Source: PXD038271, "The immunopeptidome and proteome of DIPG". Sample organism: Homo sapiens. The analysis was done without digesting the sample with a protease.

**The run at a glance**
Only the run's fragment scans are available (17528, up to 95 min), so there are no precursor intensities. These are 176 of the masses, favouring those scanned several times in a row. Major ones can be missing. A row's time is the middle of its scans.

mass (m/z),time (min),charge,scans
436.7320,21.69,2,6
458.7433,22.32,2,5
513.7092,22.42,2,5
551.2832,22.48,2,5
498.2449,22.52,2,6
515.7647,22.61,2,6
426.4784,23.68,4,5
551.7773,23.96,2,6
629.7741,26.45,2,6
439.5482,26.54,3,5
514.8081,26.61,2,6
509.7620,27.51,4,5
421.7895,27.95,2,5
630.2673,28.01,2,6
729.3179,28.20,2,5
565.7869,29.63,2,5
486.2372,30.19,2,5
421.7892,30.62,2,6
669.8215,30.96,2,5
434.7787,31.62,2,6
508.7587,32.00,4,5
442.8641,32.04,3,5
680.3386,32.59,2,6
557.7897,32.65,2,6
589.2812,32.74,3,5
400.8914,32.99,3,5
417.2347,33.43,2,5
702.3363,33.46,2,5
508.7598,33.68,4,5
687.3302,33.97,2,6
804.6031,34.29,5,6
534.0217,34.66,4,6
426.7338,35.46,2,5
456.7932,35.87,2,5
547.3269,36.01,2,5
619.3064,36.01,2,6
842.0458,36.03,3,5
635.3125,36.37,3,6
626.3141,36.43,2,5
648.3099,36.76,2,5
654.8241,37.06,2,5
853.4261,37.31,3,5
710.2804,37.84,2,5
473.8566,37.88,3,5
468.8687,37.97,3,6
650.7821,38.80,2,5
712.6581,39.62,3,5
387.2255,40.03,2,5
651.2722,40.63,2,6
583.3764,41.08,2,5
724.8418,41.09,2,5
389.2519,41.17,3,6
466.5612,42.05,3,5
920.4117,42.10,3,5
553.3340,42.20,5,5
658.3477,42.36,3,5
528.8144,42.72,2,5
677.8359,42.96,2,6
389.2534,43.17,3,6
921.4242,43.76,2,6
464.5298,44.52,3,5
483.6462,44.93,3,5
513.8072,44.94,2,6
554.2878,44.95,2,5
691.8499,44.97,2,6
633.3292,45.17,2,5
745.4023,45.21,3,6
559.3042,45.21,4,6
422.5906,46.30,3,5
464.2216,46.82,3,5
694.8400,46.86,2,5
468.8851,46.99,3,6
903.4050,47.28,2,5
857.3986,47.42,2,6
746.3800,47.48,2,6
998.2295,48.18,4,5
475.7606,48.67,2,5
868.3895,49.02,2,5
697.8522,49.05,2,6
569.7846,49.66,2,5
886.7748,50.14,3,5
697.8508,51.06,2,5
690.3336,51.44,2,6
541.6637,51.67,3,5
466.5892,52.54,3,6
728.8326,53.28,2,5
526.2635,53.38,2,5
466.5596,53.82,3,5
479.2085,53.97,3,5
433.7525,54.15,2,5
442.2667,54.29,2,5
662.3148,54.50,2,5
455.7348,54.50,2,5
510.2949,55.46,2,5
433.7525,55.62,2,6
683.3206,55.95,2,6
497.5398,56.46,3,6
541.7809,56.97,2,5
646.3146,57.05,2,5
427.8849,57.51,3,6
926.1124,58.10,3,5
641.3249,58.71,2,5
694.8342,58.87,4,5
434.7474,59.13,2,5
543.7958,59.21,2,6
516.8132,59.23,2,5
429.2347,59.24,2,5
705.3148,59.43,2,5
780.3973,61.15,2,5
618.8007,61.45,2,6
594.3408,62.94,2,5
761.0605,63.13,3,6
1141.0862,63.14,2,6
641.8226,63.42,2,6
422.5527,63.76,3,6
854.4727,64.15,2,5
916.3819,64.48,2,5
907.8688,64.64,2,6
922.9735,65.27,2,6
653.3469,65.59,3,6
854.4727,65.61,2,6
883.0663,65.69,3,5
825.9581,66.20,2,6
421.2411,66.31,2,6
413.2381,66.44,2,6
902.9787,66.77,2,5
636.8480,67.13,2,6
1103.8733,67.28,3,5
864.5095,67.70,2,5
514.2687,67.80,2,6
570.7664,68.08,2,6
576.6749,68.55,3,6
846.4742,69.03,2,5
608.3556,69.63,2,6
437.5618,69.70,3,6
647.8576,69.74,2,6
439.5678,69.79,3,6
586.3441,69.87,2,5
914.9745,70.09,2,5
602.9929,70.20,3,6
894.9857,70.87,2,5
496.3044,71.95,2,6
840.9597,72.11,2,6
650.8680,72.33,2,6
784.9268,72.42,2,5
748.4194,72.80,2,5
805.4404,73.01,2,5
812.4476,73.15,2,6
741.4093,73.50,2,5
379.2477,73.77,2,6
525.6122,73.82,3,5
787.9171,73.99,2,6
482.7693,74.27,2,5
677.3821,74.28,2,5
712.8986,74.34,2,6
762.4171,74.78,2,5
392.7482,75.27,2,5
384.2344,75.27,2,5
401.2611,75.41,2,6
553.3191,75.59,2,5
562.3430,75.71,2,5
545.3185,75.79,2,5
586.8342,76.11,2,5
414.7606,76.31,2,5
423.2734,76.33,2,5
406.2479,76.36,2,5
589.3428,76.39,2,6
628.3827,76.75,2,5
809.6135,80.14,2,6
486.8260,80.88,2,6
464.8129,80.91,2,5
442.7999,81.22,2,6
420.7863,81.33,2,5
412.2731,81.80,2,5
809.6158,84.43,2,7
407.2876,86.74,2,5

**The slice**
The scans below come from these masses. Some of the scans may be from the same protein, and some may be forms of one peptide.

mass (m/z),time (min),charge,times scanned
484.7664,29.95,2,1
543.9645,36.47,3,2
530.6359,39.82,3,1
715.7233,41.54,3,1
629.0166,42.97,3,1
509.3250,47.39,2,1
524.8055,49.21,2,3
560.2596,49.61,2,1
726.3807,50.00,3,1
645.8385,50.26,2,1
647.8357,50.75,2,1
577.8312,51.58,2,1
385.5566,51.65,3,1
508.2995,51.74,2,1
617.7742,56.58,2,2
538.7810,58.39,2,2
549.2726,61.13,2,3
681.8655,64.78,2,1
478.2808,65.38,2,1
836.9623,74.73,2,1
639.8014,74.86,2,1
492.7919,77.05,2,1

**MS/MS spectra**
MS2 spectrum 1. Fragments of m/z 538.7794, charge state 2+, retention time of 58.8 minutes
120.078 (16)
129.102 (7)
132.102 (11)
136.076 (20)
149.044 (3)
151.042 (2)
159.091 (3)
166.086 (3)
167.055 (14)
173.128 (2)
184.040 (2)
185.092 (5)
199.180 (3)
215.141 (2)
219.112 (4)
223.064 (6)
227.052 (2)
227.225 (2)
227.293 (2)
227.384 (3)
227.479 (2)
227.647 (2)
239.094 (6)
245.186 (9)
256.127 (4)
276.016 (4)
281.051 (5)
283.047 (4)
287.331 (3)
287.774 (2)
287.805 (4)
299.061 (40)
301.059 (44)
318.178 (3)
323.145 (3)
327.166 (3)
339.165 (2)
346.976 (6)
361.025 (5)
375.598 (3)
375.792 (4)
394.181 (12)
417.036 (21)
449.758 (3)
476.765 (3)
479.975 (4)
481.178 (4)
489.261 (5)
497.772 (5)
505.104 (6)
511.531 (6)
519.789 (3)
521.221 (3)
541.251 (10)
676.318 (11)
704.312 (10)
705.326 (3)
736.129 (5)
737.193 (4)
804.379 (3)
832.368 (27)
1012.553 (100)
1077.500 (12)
Ions assigned:
mz,ion
132.10,y1
245.19,y2
323.15,b3
394.18,b4
541.25,b5
704.31,b6
832.37,b7
676.32,a6
804.38,a7
120.08,immonium F
136.08,immonium Y
What it could be: {"GQHAFYQLI": "high"}
Protein: Glucose-6-phosphate isomerase (GPI, P06744)

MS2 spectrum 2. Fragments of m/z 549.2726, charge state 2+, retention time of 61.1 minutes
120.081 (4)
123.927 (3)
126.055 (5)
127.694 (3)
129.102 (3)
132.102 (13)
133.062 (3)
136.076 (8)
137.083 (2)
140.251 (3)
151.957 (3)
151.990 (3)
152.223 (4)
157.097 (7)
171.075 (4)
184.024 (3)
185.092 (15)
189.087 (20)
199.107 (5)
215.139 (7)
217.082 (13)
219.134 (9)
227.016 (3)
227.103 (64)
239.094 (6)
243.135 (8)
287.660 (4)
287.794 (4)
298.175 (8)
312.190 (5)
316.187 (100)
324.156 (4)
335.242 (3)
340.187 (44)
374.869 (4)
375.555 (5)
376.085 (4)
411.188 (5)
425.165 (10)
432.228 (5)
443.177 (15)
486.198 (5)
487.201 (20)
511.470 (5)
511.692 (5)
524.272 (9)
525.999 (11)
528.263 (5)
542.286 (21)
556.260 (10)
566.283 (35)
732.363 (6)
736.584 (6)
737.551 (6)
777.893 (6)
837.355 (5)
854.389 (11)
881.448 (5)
Ions assigned:
mz,ion
132.10,y1
219.13,y2
316.19,y3
542.29,y5
217.08,b2
443.18,b4
556.26,b5
298.18,y3-H2O
524.27,y5-H2O
425.17,b4-H2O
189.09,a2
528.26,a5
324.16,internal PEP
340.19,internal PEI
411.19,internal PEPS
566.28,internal PEIPE
What it could be: {"SEPEIPEPSL": "high"}
Protein: Tastin (TROAP, Q12815)

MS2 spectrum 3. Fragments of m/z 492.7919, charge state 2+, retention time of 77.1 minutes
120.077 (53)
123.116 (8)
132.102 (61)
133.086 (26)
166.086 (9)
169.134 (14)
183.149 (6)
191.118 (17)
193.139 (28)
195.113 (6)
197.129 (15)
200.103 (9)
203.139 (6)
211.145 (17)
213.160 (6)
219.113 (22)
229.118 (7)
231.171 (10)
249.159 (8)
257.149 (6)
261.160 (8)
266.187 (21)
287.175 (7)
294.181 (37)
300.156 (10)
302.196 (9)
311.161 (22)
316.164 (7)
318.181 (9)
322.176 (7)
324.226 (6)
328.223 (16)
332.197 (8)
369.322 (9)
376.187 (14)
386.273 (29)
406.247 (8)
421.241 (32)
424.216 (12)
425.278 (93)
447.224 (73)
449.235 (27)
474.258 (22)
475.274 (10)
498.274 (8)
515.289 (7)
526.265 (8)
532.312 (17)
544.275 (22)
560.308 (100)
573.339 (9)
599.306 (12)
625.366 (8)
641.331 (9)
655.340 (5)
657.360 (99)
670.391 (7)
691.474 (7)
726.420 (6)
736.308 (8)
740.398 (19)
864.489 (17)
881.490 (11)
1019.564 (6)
Ions assigned:
mz,ion
132.10,y1
231.17,y2
328.22,y3
425.28,y4
219.11,b2
332.20,b3
447.22,b4
560.31,b5
657.36,b6
213.16,y2-H2O
191.12,a2
532.31,a5
169.13,internal PV-CO
183.15,internal LP-CO
195.11,internal PP
197.13,internal PV
211.15,internal LP
229.12,internal ID
294.18,internal PPV
300.16,internal AID
What it could be: {"FAIDLPPVI": "high"}
Protein: Protein phosphatase 1 regulatory subunit 3C (PPP1R3C, Q9UQK1)

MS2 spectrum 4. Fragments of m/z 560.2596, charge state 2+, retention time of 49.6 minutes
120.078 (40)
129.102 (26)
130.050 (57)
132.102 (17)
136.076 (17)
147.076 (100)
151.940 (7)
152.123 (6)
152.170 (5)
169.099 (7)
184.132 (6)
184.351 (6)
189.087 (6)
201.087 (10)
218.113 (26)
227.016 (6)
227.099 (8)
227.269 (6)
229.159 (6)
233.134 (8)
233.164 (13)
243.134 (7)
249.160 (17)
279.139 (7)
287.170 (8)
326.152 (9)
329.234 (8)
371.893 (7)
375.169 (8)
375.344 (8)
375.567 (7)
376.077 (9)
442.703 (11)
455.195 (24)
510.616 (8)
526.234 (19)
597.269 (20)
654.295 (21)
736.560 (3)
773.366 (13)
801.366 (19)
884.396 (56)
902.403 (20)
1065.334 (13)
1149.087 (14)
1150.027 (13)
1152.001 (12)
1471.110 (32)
Ions assigned:
mz,ion
147.08,y1
218.11,y2
326.15,b3
455.20,b4
526.23,b5
597.27,b6
654.30,b7
801.37,b8
902.40,b9
130.05,y1-NH3
201.09,y2-NH3
884.40,b9-H2O
773.37,a8
120.08,immonium F
What it could be: {"PPMEAAGFTAQ": "high"}
Protein: Elongation factor 1-alpha 1 (EEF1A1, P68104) (or a close relative)

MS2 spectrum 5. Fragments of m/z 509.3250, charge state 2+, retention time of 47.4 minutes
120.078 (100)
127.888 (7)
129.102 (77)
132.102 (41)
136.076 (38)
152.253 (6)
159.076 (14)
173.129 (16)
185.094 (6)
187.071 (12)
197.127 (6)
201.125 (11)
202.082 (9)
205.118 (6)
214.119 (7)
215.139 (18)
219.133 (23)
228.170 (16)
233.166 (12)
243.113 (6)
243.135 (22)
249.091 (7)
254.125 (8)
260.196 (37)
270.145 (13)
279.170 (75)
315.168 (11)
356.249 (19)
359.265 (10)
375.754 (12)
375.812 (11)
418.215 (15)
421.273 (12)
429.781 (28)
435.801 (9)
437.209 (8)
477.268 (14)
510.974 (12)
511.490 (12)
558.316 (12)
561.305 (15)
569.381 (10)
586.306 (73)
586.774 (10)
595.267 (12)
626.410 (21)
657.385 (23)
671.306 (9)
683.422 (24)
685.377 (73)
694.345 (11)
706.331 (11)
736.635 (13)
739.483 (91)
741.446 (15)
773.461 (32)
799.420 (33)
Ions assigned:
mz,ion
132.10,y1
279.17,y2
228.17,b2
569.38,b5
739.48,b7
773.46,y7-NH3
What it could be: {"KVKNVGIFL": "high"}
Protein: FACT complex subunit SPT16 (SUPT16H, Q9Y5B9)

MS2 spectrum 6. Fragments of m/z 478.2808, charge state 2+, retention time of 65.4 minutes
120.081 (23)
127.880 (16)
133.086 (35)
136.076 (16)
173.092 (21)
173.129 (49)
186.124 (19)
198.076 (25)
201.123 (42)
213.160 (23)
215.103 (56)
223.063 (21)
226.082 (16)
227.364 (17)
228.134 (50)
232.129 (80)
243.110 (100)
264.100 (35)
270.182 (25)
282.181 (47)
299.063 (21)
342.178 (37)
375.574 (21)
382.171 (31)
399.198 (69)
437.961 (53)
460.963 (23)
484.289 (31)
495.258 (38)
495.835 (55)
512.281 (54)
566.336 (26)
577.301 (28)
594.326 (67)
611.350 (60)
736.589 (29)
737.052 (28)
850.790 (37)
Ions assigned:
mz,ion
232.13,y2
243.11,b2
342.18,b3
399.20,b4
512.28,b5
611.35,b6
215.10,y2-NH3
226.08,b2-NH3
382.17,b4-NH3
495.26,b5-NH3
594.33,b6-NH3
484.29,a5
213.16,internal IV
228.13,internal QV
270.18,internal VGI
What it could be: {"NQVGIVLNV": "high"}
Protein: Pogo transposable element with ZNF domain (POGZ, Q7Z3K3)

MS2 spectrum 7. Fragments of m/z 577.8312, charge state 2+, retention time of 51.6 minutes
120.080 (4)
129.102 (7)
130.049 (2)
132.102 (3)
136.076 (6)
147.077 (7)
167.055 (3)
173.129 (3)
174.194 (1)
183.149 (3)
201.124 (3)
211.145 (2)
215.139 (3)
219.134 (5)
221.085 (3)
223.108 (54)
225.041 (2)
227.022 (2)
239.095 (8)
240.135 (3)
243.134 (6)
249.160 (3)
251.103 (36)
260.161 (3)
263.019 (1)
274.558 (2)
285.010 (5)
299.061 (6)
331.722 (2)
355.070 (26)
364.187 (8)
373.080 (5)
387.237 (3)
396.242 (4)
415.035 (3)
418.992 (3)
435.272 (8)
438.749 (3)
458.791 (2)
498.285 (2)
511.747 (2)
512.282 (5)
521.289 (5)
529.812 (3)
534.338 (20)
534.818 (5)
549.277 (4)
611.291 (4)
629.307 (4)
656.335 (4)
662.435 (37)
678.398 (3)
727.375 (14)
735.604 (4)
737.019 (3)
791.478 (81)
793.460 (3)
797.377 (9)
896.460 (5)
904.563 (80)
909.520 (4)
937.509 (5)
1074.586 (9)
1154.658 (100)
Ions assigned:
mz,ion
132.10,y1
435.27,y3
534.34,y4
662.44,y5
331.72,y5 2+
791.48,y6
396.24,y6 2+
904.56,y7
251.10,b2
364.19,b3
438.75,b7 2+
512.28,b8 2+
387.24,y6-H2O 2+
223.11,a2
1154.66,p
215.14,internal IE-CO
243.13,internal IE
120.08,immonium F
136.08,immonium Y
What it could be: {"SYIEKVRFL": "high"}
Protein: Glial fibrillary acidic protein (GFAP, P14136)

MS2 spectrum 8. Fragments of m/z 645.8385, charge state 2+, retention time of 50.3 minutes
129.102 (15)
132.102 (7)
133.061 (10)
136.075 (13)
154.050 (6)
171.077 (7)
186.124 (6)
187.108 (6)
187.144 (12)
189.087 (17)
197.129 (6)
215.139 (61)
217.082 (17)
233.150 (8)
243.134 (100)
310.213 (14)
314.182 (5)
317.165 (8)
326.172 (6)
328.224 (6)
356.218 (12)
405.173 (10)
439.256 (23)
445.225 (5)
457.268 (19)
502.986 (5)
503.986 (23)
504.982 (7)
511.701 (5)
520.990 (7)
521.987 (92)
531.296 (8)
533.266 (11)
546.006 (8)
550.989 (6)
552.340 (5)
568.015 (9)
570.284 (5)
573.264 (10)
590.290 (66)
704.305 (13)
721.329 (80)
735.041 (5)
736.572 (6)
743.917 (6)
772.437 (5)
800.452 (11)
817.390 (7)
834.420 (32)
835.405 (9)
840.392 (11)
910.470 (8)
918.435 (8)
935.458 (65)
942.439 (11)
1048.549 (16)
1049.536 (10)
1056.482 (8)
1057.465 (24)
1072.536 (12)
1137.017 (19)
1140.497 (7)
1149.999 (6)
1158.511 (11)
Ions assigned:
mz,ion
133.06,y1
405.17,y4
533.27,y5
590.29,y6
721.33,y7
834.42,y8
935.46,y9
1048.55,y10
243.13,b2
356.22,b3
457.27,b4
573.26,y6-NH3
704.31,y7-NH3
817.39,y8-NH3
918.44,y9-NH3
439.26,b4-H2O
552.34,b5-H2O
215.14,a2
328.22,a3
186.12,internal GK
314.18,internal GKQ
317.17,internal MGK
445.23,internal MGKQ
What it could be: {"LEITLMGKQGSN": "high"}
Protein: Cullin-5 (CUL5, Q93034)

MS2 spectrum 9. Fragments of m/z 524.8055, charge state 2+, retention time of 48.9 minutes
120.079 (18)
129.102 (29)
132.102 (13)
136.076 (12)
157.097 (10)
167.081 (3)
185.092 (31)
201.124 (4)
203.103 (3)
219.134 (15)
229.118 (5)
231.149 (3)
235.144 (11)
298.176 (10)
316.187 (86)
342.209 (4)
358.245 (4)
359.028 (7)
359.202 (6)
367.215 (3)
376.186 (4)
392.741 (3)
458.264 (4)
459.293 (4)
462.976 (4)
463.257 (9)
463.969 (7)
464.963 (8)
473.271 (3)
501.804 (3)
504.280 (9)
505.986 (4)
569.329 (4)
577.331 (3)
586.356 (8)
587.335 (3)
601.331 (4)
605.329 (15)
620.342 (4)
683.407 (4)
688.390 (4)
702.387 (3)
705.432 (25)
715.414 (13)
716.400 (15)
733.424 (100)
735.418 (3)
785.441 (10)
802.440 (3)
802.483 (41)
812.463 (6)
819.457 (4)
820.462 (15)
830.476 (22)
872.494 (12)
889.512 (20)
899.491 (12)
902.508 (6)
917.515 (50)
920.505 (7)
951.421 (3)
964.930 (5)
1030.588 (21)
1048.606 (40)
Ions assigned:
mz,ion
132.10,y1
219.13,y2
316.19,y3
463.26,y4
819.46,y7
920.51,y8
358.25,b3
473.27,b4
586.36,b5
733.42,b6
367.22,b6 2+
830.48,b7
917.52,b8
201.12,y2-H2O
298.18,y3-H2O
802.44,y7-NH3
569.33,b5-NH3
715.41,b6-H2O
716.40,b6-NH3
812.46,b7-H2O
899.49,b8-H2O
705.43,a6
802.48,a7
889.51,a8
1048.61,p
157.10,internal PS-CO
167.08,internal PS-H2O
185.09,internal PS
229.12,internal DL
376.19,internal DLF
458.26,internal TKDL
504.28,internal KDLF
120.08,immonium F
What it could be: {"KTKDLFPSL": "high"}
Protein: Zinc finger protein Rlf (RLF, Q13129)

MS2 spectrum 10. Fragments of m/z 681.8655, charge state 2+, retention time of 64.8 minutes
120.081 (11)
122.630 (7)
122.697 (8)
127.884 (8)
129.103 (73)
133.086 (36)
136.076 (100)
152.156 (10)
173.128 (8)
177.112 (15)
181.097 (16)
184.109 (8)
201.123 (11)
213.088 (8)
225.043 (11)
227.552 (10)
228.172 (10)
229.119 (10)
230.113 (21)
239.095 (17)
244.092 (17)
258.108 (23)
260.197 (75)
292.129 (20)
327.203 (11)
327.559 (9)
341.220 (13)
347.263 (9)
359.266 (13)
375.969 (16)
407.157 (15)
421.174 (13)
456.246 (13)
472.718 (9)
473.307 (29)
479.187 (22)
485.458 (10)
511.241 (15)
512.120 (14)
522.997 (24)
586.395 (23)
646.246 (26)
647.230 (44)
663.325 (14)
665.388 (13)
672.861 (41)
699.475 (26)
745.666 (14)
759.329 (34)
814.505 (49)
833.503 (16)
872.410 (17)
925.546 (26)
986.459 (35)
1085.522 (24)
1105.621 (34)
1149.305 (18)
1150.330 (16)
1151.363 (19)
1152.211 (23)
Ions assigned:
mz,ion
260.20,y2
359.27,y3
473.31,y4
586.40,y5
699.48,y6
814.51,y7
1105.62,y9
258.11,b2
421.17,b3
925.55,y8-NH3
646.25,b5-H2O
647.23,b5-NH3
759.33,b6-H2O
872.41,b7-H2O
986.46,b8-H2O
1085.52,b9-H2O
230.11,a2
672.86,p-H2O 2+
201.12,internal DL-CO
228.17,internal VK
229.12,internal DL
244.09,internal QD
292.13,internal YQ
327.20,internal LNV
341.22,internal LLN
407.16,internal YQD
456.25,internal DLLN
136.08,immonium Y
What it could be: {"QEYQDLLNVKL": "high"}
Protein: Glial fibrillary acidic protein (GFAP, P14136)

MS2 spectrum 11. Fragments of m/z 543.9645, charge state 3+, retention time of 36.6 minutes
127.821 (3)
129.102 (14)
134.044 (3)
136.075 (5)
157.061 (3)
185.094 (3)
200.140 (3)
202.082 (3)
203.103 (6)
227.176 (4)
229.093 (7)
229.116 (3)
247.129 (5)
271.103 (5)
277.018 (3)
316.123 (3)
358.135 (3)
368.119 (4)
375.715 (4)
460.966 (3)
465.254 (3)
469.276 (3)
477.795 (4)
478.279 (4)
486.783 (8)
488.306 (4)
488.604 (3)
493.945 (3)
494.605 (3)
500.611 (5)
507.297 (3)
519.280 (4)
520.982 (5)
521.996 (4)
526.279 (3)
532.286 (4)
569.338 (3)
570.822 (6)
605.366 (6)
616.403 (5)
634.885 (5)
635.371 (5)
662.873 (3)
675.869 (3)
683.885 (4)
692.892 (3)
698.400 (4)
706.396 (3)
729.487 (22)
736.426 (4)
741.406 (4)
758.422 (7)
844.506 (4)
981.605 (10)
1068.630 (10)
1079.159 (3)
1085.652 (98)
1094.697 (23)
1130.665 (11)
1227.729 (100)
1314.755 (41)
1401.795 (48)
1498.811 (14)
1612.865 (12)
Ions assigned:
mz,ion
134.04,y1
247.13,y2
488.31,y4
616.40,y5
729.49,y6
844.51,y7
1130.67,y10
1227.73,y11
1314.76,y12
1401.80,y13
758.42,y14 2+
229.09,b3
316.12,b4
229.12,y2-H2O
477.80,y8-H2O 2+
605.37,y11-H2O 2+
692.89,y13-NH3 2+
1498.81,y14-NH3
185.09,internal SP
200.14,internal AK
202.08,internal NS
227.18,internal IL
What it could be: {"GGNSSPSAKDIKKILD": "high"}
Protein: Large ribosomal subunit protein P2 (RPLP2, P05387)

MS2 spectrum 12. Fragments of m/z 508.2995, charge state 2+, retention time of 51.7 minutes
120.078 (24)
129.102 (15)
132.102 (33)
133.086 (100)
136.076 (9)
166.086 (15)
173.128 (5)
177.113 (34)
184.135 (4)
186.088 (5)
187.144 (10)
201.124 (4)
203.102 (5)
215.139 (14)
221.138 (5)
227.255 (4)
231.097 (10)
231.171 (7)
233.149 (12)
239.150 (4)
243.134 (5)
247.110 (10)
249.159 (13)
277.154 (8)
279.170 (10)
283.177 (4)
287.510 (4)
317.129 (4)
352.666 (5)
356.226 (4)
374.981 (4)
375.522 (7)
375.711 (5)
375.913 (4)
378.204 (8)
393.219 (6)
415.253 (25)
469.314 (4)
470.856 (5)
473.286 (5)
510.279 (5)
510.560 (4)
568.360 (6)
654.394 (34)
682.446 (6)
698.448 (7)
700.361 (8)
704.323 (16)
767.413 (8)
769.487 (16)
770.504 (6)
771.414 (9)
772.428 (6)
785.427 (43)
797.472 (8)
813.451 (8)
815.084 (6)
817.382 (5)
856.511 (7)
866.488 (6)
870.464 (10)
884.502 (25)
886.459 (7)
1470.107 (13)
Ions assigned:
mz,ion
132.10,y1
231.17,y2
356.23,b3
469.31,b4
654.39,b6
785.43,b7
393.22,b7 2+
884.50,b8
870.46,y8-NH3
239.15,b2-H2O
767.41,b7-H2O
866.49,b8-H2O
856.51,a8
317.13,internal GQM
What it could be: {"KQVLGQMVI": "high"}
Protein: Proteasome subunit beta type-4 (PSMB4, P28070)

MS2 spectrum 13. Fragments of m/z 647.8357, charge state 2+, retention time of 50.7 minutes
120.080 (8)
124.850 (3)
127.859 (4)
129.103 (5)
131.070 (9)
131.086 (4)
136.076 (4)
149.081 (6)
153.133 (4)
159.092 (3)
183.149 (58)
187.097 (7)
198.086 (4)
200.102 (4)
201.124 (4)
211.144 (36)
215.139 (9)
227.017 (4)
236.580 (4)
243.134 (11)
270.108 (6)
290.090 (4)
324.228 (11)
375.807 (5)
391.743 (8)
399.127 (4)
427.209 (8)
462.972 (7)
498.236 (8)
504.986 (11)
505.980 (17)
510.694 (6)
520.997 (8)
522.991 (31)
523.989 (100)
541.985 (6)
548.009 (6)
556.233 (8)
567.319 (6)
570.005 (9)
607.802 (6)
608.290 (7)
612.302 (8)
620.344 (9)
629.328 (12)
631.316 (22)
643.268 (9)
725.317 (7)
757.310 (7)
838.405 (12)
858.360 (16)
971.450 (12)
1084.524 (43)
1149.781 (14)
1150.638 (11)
Ions assigned:
mz,ion
556.23,y5
643.27,y6
757.31,y7
858.36,y8
971.45,y9
1084.52,y10
211.14,b2
324.23,b3
183.15,a2
What it could be: {"PILLTNSHDGLD": "high"}
Protein: Proteasome activator complex subunit 3 (PSME3, P61289)

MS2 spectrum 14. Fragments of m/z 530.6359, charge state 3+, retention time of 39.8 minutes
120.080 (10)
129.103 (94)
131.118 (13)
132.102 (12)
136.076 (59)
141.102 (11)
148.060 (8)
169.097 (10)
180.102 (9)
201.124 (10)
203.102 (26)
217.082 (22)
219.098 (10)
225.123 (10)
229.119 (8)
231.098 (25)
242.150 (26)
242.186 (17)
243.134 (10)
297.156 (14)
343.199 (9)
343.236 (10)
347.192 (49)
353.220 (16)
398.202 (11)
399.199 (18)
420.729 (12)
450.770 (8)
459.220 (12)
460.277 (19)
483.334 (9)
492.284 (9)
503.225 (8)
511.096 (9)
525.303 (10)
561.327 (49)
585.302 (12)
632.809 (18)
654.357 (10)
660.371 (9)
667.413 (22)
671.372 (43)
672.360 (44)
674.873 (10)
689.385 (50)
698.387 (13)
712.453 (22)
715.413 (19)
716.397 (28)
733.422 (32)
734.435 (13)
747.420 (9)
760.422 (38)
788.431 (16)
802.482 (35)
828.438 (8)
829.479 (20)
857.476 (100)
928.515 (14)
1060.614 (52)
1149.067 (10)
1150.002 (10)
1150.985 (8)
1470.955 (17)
Ions assigned:
mz,ion
148.06,y1
219.10,y2
347.19,y3
460.28,y4
561.33,y5
689.39,y6
760.42,y7
857.48,y8
674.87,y12 2+
242.15,b2
483.33,b4
733.42,b6
671.37,y6-H2O
672.36,y6-NH3
420.73,y8-NH3 2+
225.12,b2-NH3
353.22,b3-NH3
715.41,b6-H2O
716.40,b6-NH3
141.10,internal PA-CO
169.10,internal PA
201.12,internal LS
242.19,internal KL
297.16,internal PAQ
343.20,internal QTL
343.24,internal TLK
398.20,internal PAQT
492.28,internal KLSY
136.08,immonium Y
What it could be: {"LQKLSYPAQTLKAE": "high"}
Protein: Major facilitator superfamily domain-containing protein 10 (MFSD10, Q14728)

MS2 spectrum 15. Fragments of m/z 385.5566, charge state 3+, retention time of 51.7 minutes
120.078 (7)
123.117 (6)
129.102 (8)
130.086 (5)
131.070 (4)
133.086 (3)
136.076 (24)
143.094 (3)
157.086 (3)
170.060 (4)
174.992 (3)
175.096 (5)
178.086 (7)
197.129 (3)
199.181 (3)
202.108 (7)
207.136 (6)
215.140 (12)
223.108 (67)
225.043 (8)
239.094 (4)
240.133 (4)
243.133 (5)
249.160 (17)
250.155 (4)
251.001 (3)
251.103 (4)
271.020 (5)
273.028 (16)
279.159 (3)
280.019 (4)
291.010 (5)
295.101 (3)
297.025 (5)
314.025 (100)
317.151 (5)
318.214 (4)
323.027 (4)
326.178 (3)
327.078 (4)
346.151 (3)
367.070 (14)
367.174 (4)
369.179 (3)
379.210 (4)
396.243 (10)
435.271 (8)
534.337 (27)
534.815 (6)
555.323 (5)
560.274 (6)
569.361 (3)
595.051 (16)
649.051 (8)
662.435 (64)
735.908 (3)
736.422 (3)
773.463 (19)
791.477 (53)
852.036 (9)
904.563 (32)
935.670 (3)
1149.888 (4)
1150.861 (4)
Same neutral mass as scan 7, in a different charge state and at about the same time. Shared peaks include scan 7's b2, y3, y4, y5, y6, y6 2+ and y7.
Ions assigned:
mz,ion
435.27,y3
534.34,y4
662.44,y5
791.48,y6
396.24,y6 2+
904.56,y7
251.10,b2
773.46,y6-H2O
223.11,a2
215.14,internal IE-CO
243.13,internal IE
136.08,immonium Y
What it could be: {"SYIEKVRFL": "high"}
Protein: Glial fibrillary acidic protein (GFAP, P14136)

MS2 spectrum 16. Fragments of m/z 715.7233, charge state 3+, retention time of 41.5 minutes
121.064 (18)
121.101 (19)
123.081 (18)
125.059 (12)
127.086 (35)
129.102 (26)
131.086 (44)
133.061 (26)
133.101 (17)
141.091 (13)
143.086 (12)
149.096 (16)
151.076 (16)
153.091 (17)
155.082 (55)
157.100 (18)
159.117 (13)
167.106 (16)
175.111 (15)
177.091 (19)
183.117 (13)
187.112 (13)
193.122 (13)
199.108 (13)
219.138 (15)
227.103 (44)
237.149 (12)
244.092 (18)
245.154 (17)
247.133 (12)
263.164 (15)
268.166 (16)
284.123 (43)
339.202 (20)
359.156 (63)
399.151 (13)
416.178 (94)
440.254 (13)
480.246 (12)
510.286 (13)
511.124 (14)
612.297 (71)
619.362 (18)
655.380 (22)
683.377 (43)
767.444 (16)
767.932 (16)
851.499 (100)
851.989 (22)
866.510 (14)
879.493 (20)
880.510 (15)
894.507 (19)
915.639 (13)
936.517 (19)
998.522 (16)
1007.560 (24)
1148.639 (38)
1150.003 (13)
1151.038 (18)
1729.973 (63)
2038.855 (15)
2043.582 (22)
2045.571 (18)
Ions assigned:
mz,ion
133.06,y1
359.16,y3
416.18,y4
612.30,y6
155.08,b2
268.17,b3
339.20,b4
440.25,b5
655.38,b7
851.50,b9
1148.64,b12
767.44,b16 2+
1729.97,b18
244.09,y2-H2O
399.15,y4-NH3
127.09,a2
199.11,internal PE-CO
227.10,internal PE
284.12,internal GPE
480.25,internal PVGPE
What it could be: {"GPLATSKPVPAEKSGLPVGPEN": "high"}
Protein: Signal recognition particle receptor subunit alpha (SRPRA, P08240)

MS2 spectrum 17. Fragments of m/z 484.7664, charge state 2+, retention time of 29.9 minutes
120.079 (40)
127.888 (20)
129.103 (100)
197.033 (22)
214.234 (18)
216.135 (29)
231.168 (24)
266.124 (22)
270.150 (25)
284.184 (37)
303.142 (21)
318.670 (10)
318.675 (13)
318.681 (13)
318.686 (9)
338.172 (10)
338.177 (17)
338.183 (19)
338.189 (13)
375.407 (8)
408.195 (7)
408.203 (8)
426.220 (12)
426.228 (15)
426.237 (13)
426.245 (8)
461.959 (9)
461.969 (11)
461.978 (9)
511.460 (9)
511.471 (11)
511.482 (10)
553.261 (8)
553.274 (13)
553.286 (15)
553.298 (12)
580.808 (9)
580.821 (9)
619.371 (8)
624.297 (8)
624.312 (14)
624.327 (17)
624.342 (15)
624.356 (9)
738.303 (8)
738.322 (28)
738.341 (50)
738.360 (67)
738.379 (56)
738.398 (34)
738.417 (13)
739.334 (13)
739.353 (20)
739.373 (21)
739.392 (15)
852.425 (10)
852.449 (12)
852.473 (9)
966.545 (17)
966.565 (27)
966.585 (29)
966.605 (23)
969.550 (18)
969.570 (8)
Ions assigned: -
What it could be: no reliable match

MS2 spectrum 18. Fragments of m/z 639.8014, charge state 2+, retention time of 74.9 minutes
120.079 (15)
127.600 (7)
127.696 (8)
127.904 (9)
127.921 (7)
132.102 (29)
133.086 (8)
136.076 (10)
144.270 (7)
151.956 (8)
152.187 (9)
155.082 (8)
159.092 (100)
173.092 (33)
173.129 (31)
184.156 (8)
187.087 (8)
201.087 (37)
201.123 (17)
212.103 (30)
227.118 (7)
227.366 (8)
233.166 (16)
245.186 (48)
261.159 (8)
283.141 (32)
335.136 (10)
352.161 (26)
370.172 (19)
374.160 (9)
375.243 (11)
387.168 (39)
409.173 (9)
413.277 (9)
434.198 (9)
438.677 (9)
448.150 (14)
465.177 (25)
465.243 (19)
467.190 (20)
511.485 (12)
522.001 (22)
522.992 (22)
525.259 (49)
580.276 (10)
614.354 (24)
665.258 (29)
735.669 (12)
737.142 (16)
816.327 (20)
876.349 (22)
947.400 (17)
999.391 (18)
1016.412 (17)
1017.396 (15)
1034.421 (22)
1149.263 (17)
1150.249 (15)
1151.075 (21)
Ions assigned:
mz,ion
132.10,y1
245.19,y2
614.35,y6
201.09,b2
387.17,b3
665.26,b5
876.35,b7
947.40,b8
1034.42,b9
1016.41,b9-H2O
1017.40,b9-NH3
173.09,a2
283.14,internal PNA
370.17,internal PNAS
465.18,internal WYD
136.08,immonium Y
159.09,immonium W
What it could be: {"AEWYDPNASLL": "high"}
Protein: Nucleoside diphosphate kinase homolog 7 (NME7, Q9Y5B8)

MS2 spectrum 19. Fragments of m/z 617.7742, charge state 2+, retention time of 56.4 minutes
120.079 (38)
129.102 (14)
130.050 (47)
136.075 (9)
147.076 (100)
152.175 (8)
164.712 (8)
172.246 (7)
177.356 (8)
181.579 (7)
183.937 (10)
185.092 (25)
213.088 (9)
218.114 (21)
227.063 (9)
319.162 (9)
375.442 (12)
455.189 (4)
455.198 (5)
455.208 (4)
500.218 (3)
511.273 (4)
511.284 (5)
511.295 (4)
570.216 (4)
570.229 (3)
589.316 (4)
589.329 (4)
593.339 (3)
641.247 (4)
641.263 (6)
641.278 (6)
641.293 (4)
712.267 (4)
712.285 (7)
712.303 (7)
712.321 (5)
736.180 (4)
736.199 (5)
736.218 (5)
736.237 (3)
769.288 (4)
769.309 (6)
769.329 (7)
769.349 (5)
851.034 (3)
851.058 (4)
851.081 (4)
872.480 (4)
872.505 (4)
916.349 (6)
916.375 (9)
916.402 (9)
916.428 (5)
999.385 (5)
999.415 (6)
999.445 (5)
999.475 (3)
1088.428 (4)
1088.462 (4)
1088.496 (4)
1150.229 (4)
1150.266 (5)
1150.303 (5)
Against scan 4, the neutral mass is about 115.03 Da heavier. Recurring here: that scan's y1 and y2. Shifted by that mass: scan 4's b4 to 570.23 (b5 here), b5 to 641.26 (b6 here), b6 to 712.30 (b7 here), b7 to 769.31 (b8 here), b8 to 916.38 (b9 here).
Ions assigned:
mz,ion
147.08,y1
218.11,y2
319.16,y3
213.09,b2
570.23,b5
641.26,b6
712.30,b7
769.31,b8
916.38,b9
1088.46,b11
130.05,y1-NH3
999.42,b10-H2O
185.09,a2
455.20,internal PPME
500.22,internal PMEAA
120.08,immonium F
What it could be: {"DPPMEAAGFTAQ": "high"}
Protein: Elongation factor 1-alpha 1 (EEF1A1, P68104) (or a close relative)

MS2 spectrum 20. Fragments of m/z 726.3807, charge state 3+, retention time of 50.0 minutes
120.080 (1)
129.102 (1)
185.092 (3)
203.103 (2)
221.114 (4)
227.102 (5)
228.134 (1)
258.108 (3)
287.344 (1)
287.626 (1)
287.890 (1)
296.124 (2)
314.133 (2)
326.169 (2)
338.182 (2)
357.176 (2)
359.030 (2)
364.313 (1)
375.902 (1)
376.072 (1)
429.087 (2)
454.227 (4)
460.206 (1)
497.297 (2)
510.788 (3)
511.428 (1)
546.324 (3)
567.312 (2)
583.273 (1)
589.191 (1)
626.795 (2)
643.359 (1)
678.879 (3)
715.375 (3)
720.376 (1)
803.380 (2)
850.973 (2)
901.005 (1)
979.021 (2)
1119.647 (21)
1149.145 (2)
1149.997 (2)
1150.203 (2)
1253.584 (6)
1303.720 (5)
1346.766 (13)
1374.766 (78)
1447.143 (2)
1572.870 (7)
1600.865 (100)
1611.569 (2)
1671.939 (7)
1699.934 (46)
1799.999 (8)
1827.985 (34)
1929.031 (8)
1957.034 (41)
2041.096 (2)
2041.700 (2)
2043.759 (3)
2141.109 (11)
Ions assigned:
mz,ion
221.11,y2
803.38,y7
497.30,b4
510.79,b9 2+
1119.65,b10
1303.72,b12
1374.77,b13
1600.87,b15
1699.93,b16
1827.99,b17
1957.03,b18
979.02,b18 2+
203.10,y2-H2O
460.21,y4-H2O
643.36,b12-H2O 2+
678.88,b13-H2O 2+
1346.77,a13
1572.87,a15
1671.94,a16
1800.00,a17
1929.03,a18
720.38,p-H2O 3+
185.09,internal PS
227.10,internal PE
228.13,internal VQ
258.11,internal QE
326.17,internal PEV
357.18,internal EVQ
454.23,internal PEVQ
583.27,internal PEVQE
What it could be: {"RSRPPMPVVVPSAPEVQETT": "fairly high"}
Protein: Neogenin (NEO1, Q92859)

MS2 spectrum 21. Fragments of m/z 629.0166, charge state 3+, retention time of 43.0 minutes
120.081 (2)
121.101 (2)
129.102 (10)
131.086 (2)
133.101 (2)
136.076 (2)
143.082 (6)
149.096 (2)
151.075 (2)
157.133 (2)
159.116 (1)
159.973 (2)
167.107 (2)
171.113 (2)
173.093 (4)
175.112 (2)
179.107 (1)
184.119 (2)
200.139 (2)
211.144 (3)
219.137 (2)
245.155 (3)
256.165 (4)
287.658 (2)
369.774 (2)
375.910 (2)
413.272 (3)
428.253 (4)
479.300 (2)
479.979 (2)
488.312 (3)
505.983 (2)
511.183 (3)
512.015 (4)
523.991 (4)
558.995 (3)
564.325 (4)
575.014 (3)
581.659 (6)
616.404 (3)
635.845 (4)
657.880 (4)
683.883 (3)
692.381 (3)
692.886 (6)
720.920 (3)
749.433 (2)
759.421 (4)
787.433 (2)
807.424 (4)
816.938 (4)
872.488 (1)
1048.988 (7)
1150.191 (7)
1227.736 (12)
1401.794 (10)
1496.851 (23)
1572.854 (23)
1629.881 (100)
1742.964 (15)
Against scan 11, the neutral mass is about 255.16 Da heavier. Shared peaks include scan 11's y4, y5, y11 and y13.
Ions assigned:
mz,ion
488.31,y4
616.40,y5
1227.74,y11
657.88,y12 2+
1401.79,y13
1572.85,y15
1629.88,y16
1742.96,y17
581.66,y17 3+
143.08,b2
256.17,b3
692.89,y13-NH3 2+
171.11,internal LG
200.14,internal AK
428.25,internal AKDI
What it could be: {"AALGGNSSPSAKDIKKILD": "fairly high"}
Protein: Large ribosomal subunit protein P2 (RPLP2, P05387)

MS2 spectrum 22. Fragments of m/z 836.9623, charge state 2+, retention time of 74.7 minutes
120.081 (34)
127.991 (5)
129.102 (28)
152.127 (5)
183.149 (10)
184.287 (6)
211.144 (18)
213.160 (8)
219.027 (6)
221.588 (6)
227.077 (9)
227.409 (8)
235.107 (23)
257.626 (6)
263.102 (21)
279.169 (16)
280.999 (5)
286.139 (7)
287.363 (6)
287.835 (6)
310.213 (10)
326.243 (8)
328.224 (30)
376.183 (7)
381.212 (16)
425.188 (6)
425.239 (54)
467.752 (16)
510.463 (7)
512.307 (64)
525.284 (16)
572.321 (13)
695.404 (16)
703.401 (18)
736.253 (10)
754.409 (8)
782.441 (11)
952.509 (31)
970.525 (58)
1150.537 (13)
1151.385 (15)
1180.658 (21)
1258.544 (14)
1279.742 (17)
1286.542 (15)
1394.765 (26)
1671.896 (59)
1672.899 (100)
Ions assigned:
mz,ion
279.17,y2
703.40,y6
695.40,b7
782.44,b8
970.53,b10
1180.66,b12
1279.74,b13
1394.77,b14
376.18,y3-H2O
952.51,b10-H2O
525.28,b11-H2O 2+
286.14,internal STP
310.21,internal PLV
425.24,internal PLVD
120.08,immonium F
What it could be: {"GDVKPVVSSTPLVDFL": "fairly high"}
Protein: Transcription initiation factor TFIID subunit 10 (TAF10, Q12962)

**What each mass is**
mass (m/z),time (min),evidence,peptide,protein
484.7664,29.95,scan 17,no label,-
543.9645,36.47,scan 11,GGNSSPSAKDIKKILD,RPLP2
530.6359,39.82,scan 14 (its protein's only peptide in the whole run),LQKLSYPAQTLKAE,MFSD10 (rests on one peptide)
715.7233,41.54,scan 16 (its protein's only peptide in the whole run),GPLATSKPVPAEKSGLPVGPEN,SRPRA (rests on one peptide)
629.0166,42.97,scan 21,AALGGNSSPSAKDIKKILD,RPLP2
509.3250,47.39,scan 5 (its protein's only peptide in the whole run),KVKNVGIFL,SUPT16H (rests on one peptide)
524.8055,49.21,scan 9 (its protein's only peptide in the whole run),KTKDLFPSL,RLF (rests on one peptide)
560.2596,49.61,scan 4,PPMEAAGFTAQ,EEF1A1 (or a close relative)
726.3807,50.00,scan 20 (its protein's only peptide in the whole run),RSRPPMPVVVPSAPEVQETT,NEO1 (rests on one peptide)
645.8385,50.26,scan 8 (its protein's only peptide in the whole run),LEITLMGKQGSN,CUL5 (rests on one peptide)
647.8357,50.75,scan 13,PILLTNSHDGLD,PSME3
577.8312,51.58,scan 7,SYIEKVRFL,GFAP
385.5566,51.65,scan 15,SYIEKVRFL,GFAP
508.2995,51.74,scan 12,KQVLGQMVI,PSMB4
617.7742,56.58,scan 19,DPPMEAAGFTAQ,EEF1A1 (or a close relative)
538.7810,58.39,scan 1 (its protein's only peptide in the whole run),GQHAFYQLI,GPI (rests on one peptide)
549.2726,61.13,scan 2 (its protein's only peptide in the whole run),SEPEIPEPSL,TROAP (rests on one peptide)
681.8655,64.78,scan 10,QEYQDLLNVKL,GFAP
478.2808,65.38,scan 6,NQVGIVLNV,POGZ
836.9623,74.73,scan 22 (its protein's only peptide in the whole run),GDVKPVVSSTPLVDFL,TAF10 (rests on one peptide)
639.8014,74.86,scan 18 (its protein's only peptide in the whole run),AEWYDPNASLL,NME7 (rests on one peptide)
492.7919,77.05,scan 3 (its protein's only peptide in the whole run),FAIDLPPVI,PPP1R3C (rests on one peptide)

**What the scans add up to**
- Scans 4 and 19: 2 peptides of Elongation factor 1-alpha 1 (EEF1A1, P68104). These scans cover residues 332-343 of its 462 residues. Each could also come from a close relative.
- Scans 7, 10 and 15: 2 peptides of Glial fibrillary acidic protein (GFAP, P14136). These scans cover residues 82-90 and 347-357 of its 432 residues.
- Scans 11 and 21: 2 peptides of Large ribosomal subunit protein P2 (RPLP2, P05387). These scans cover residues 10-28 of its 115 residues.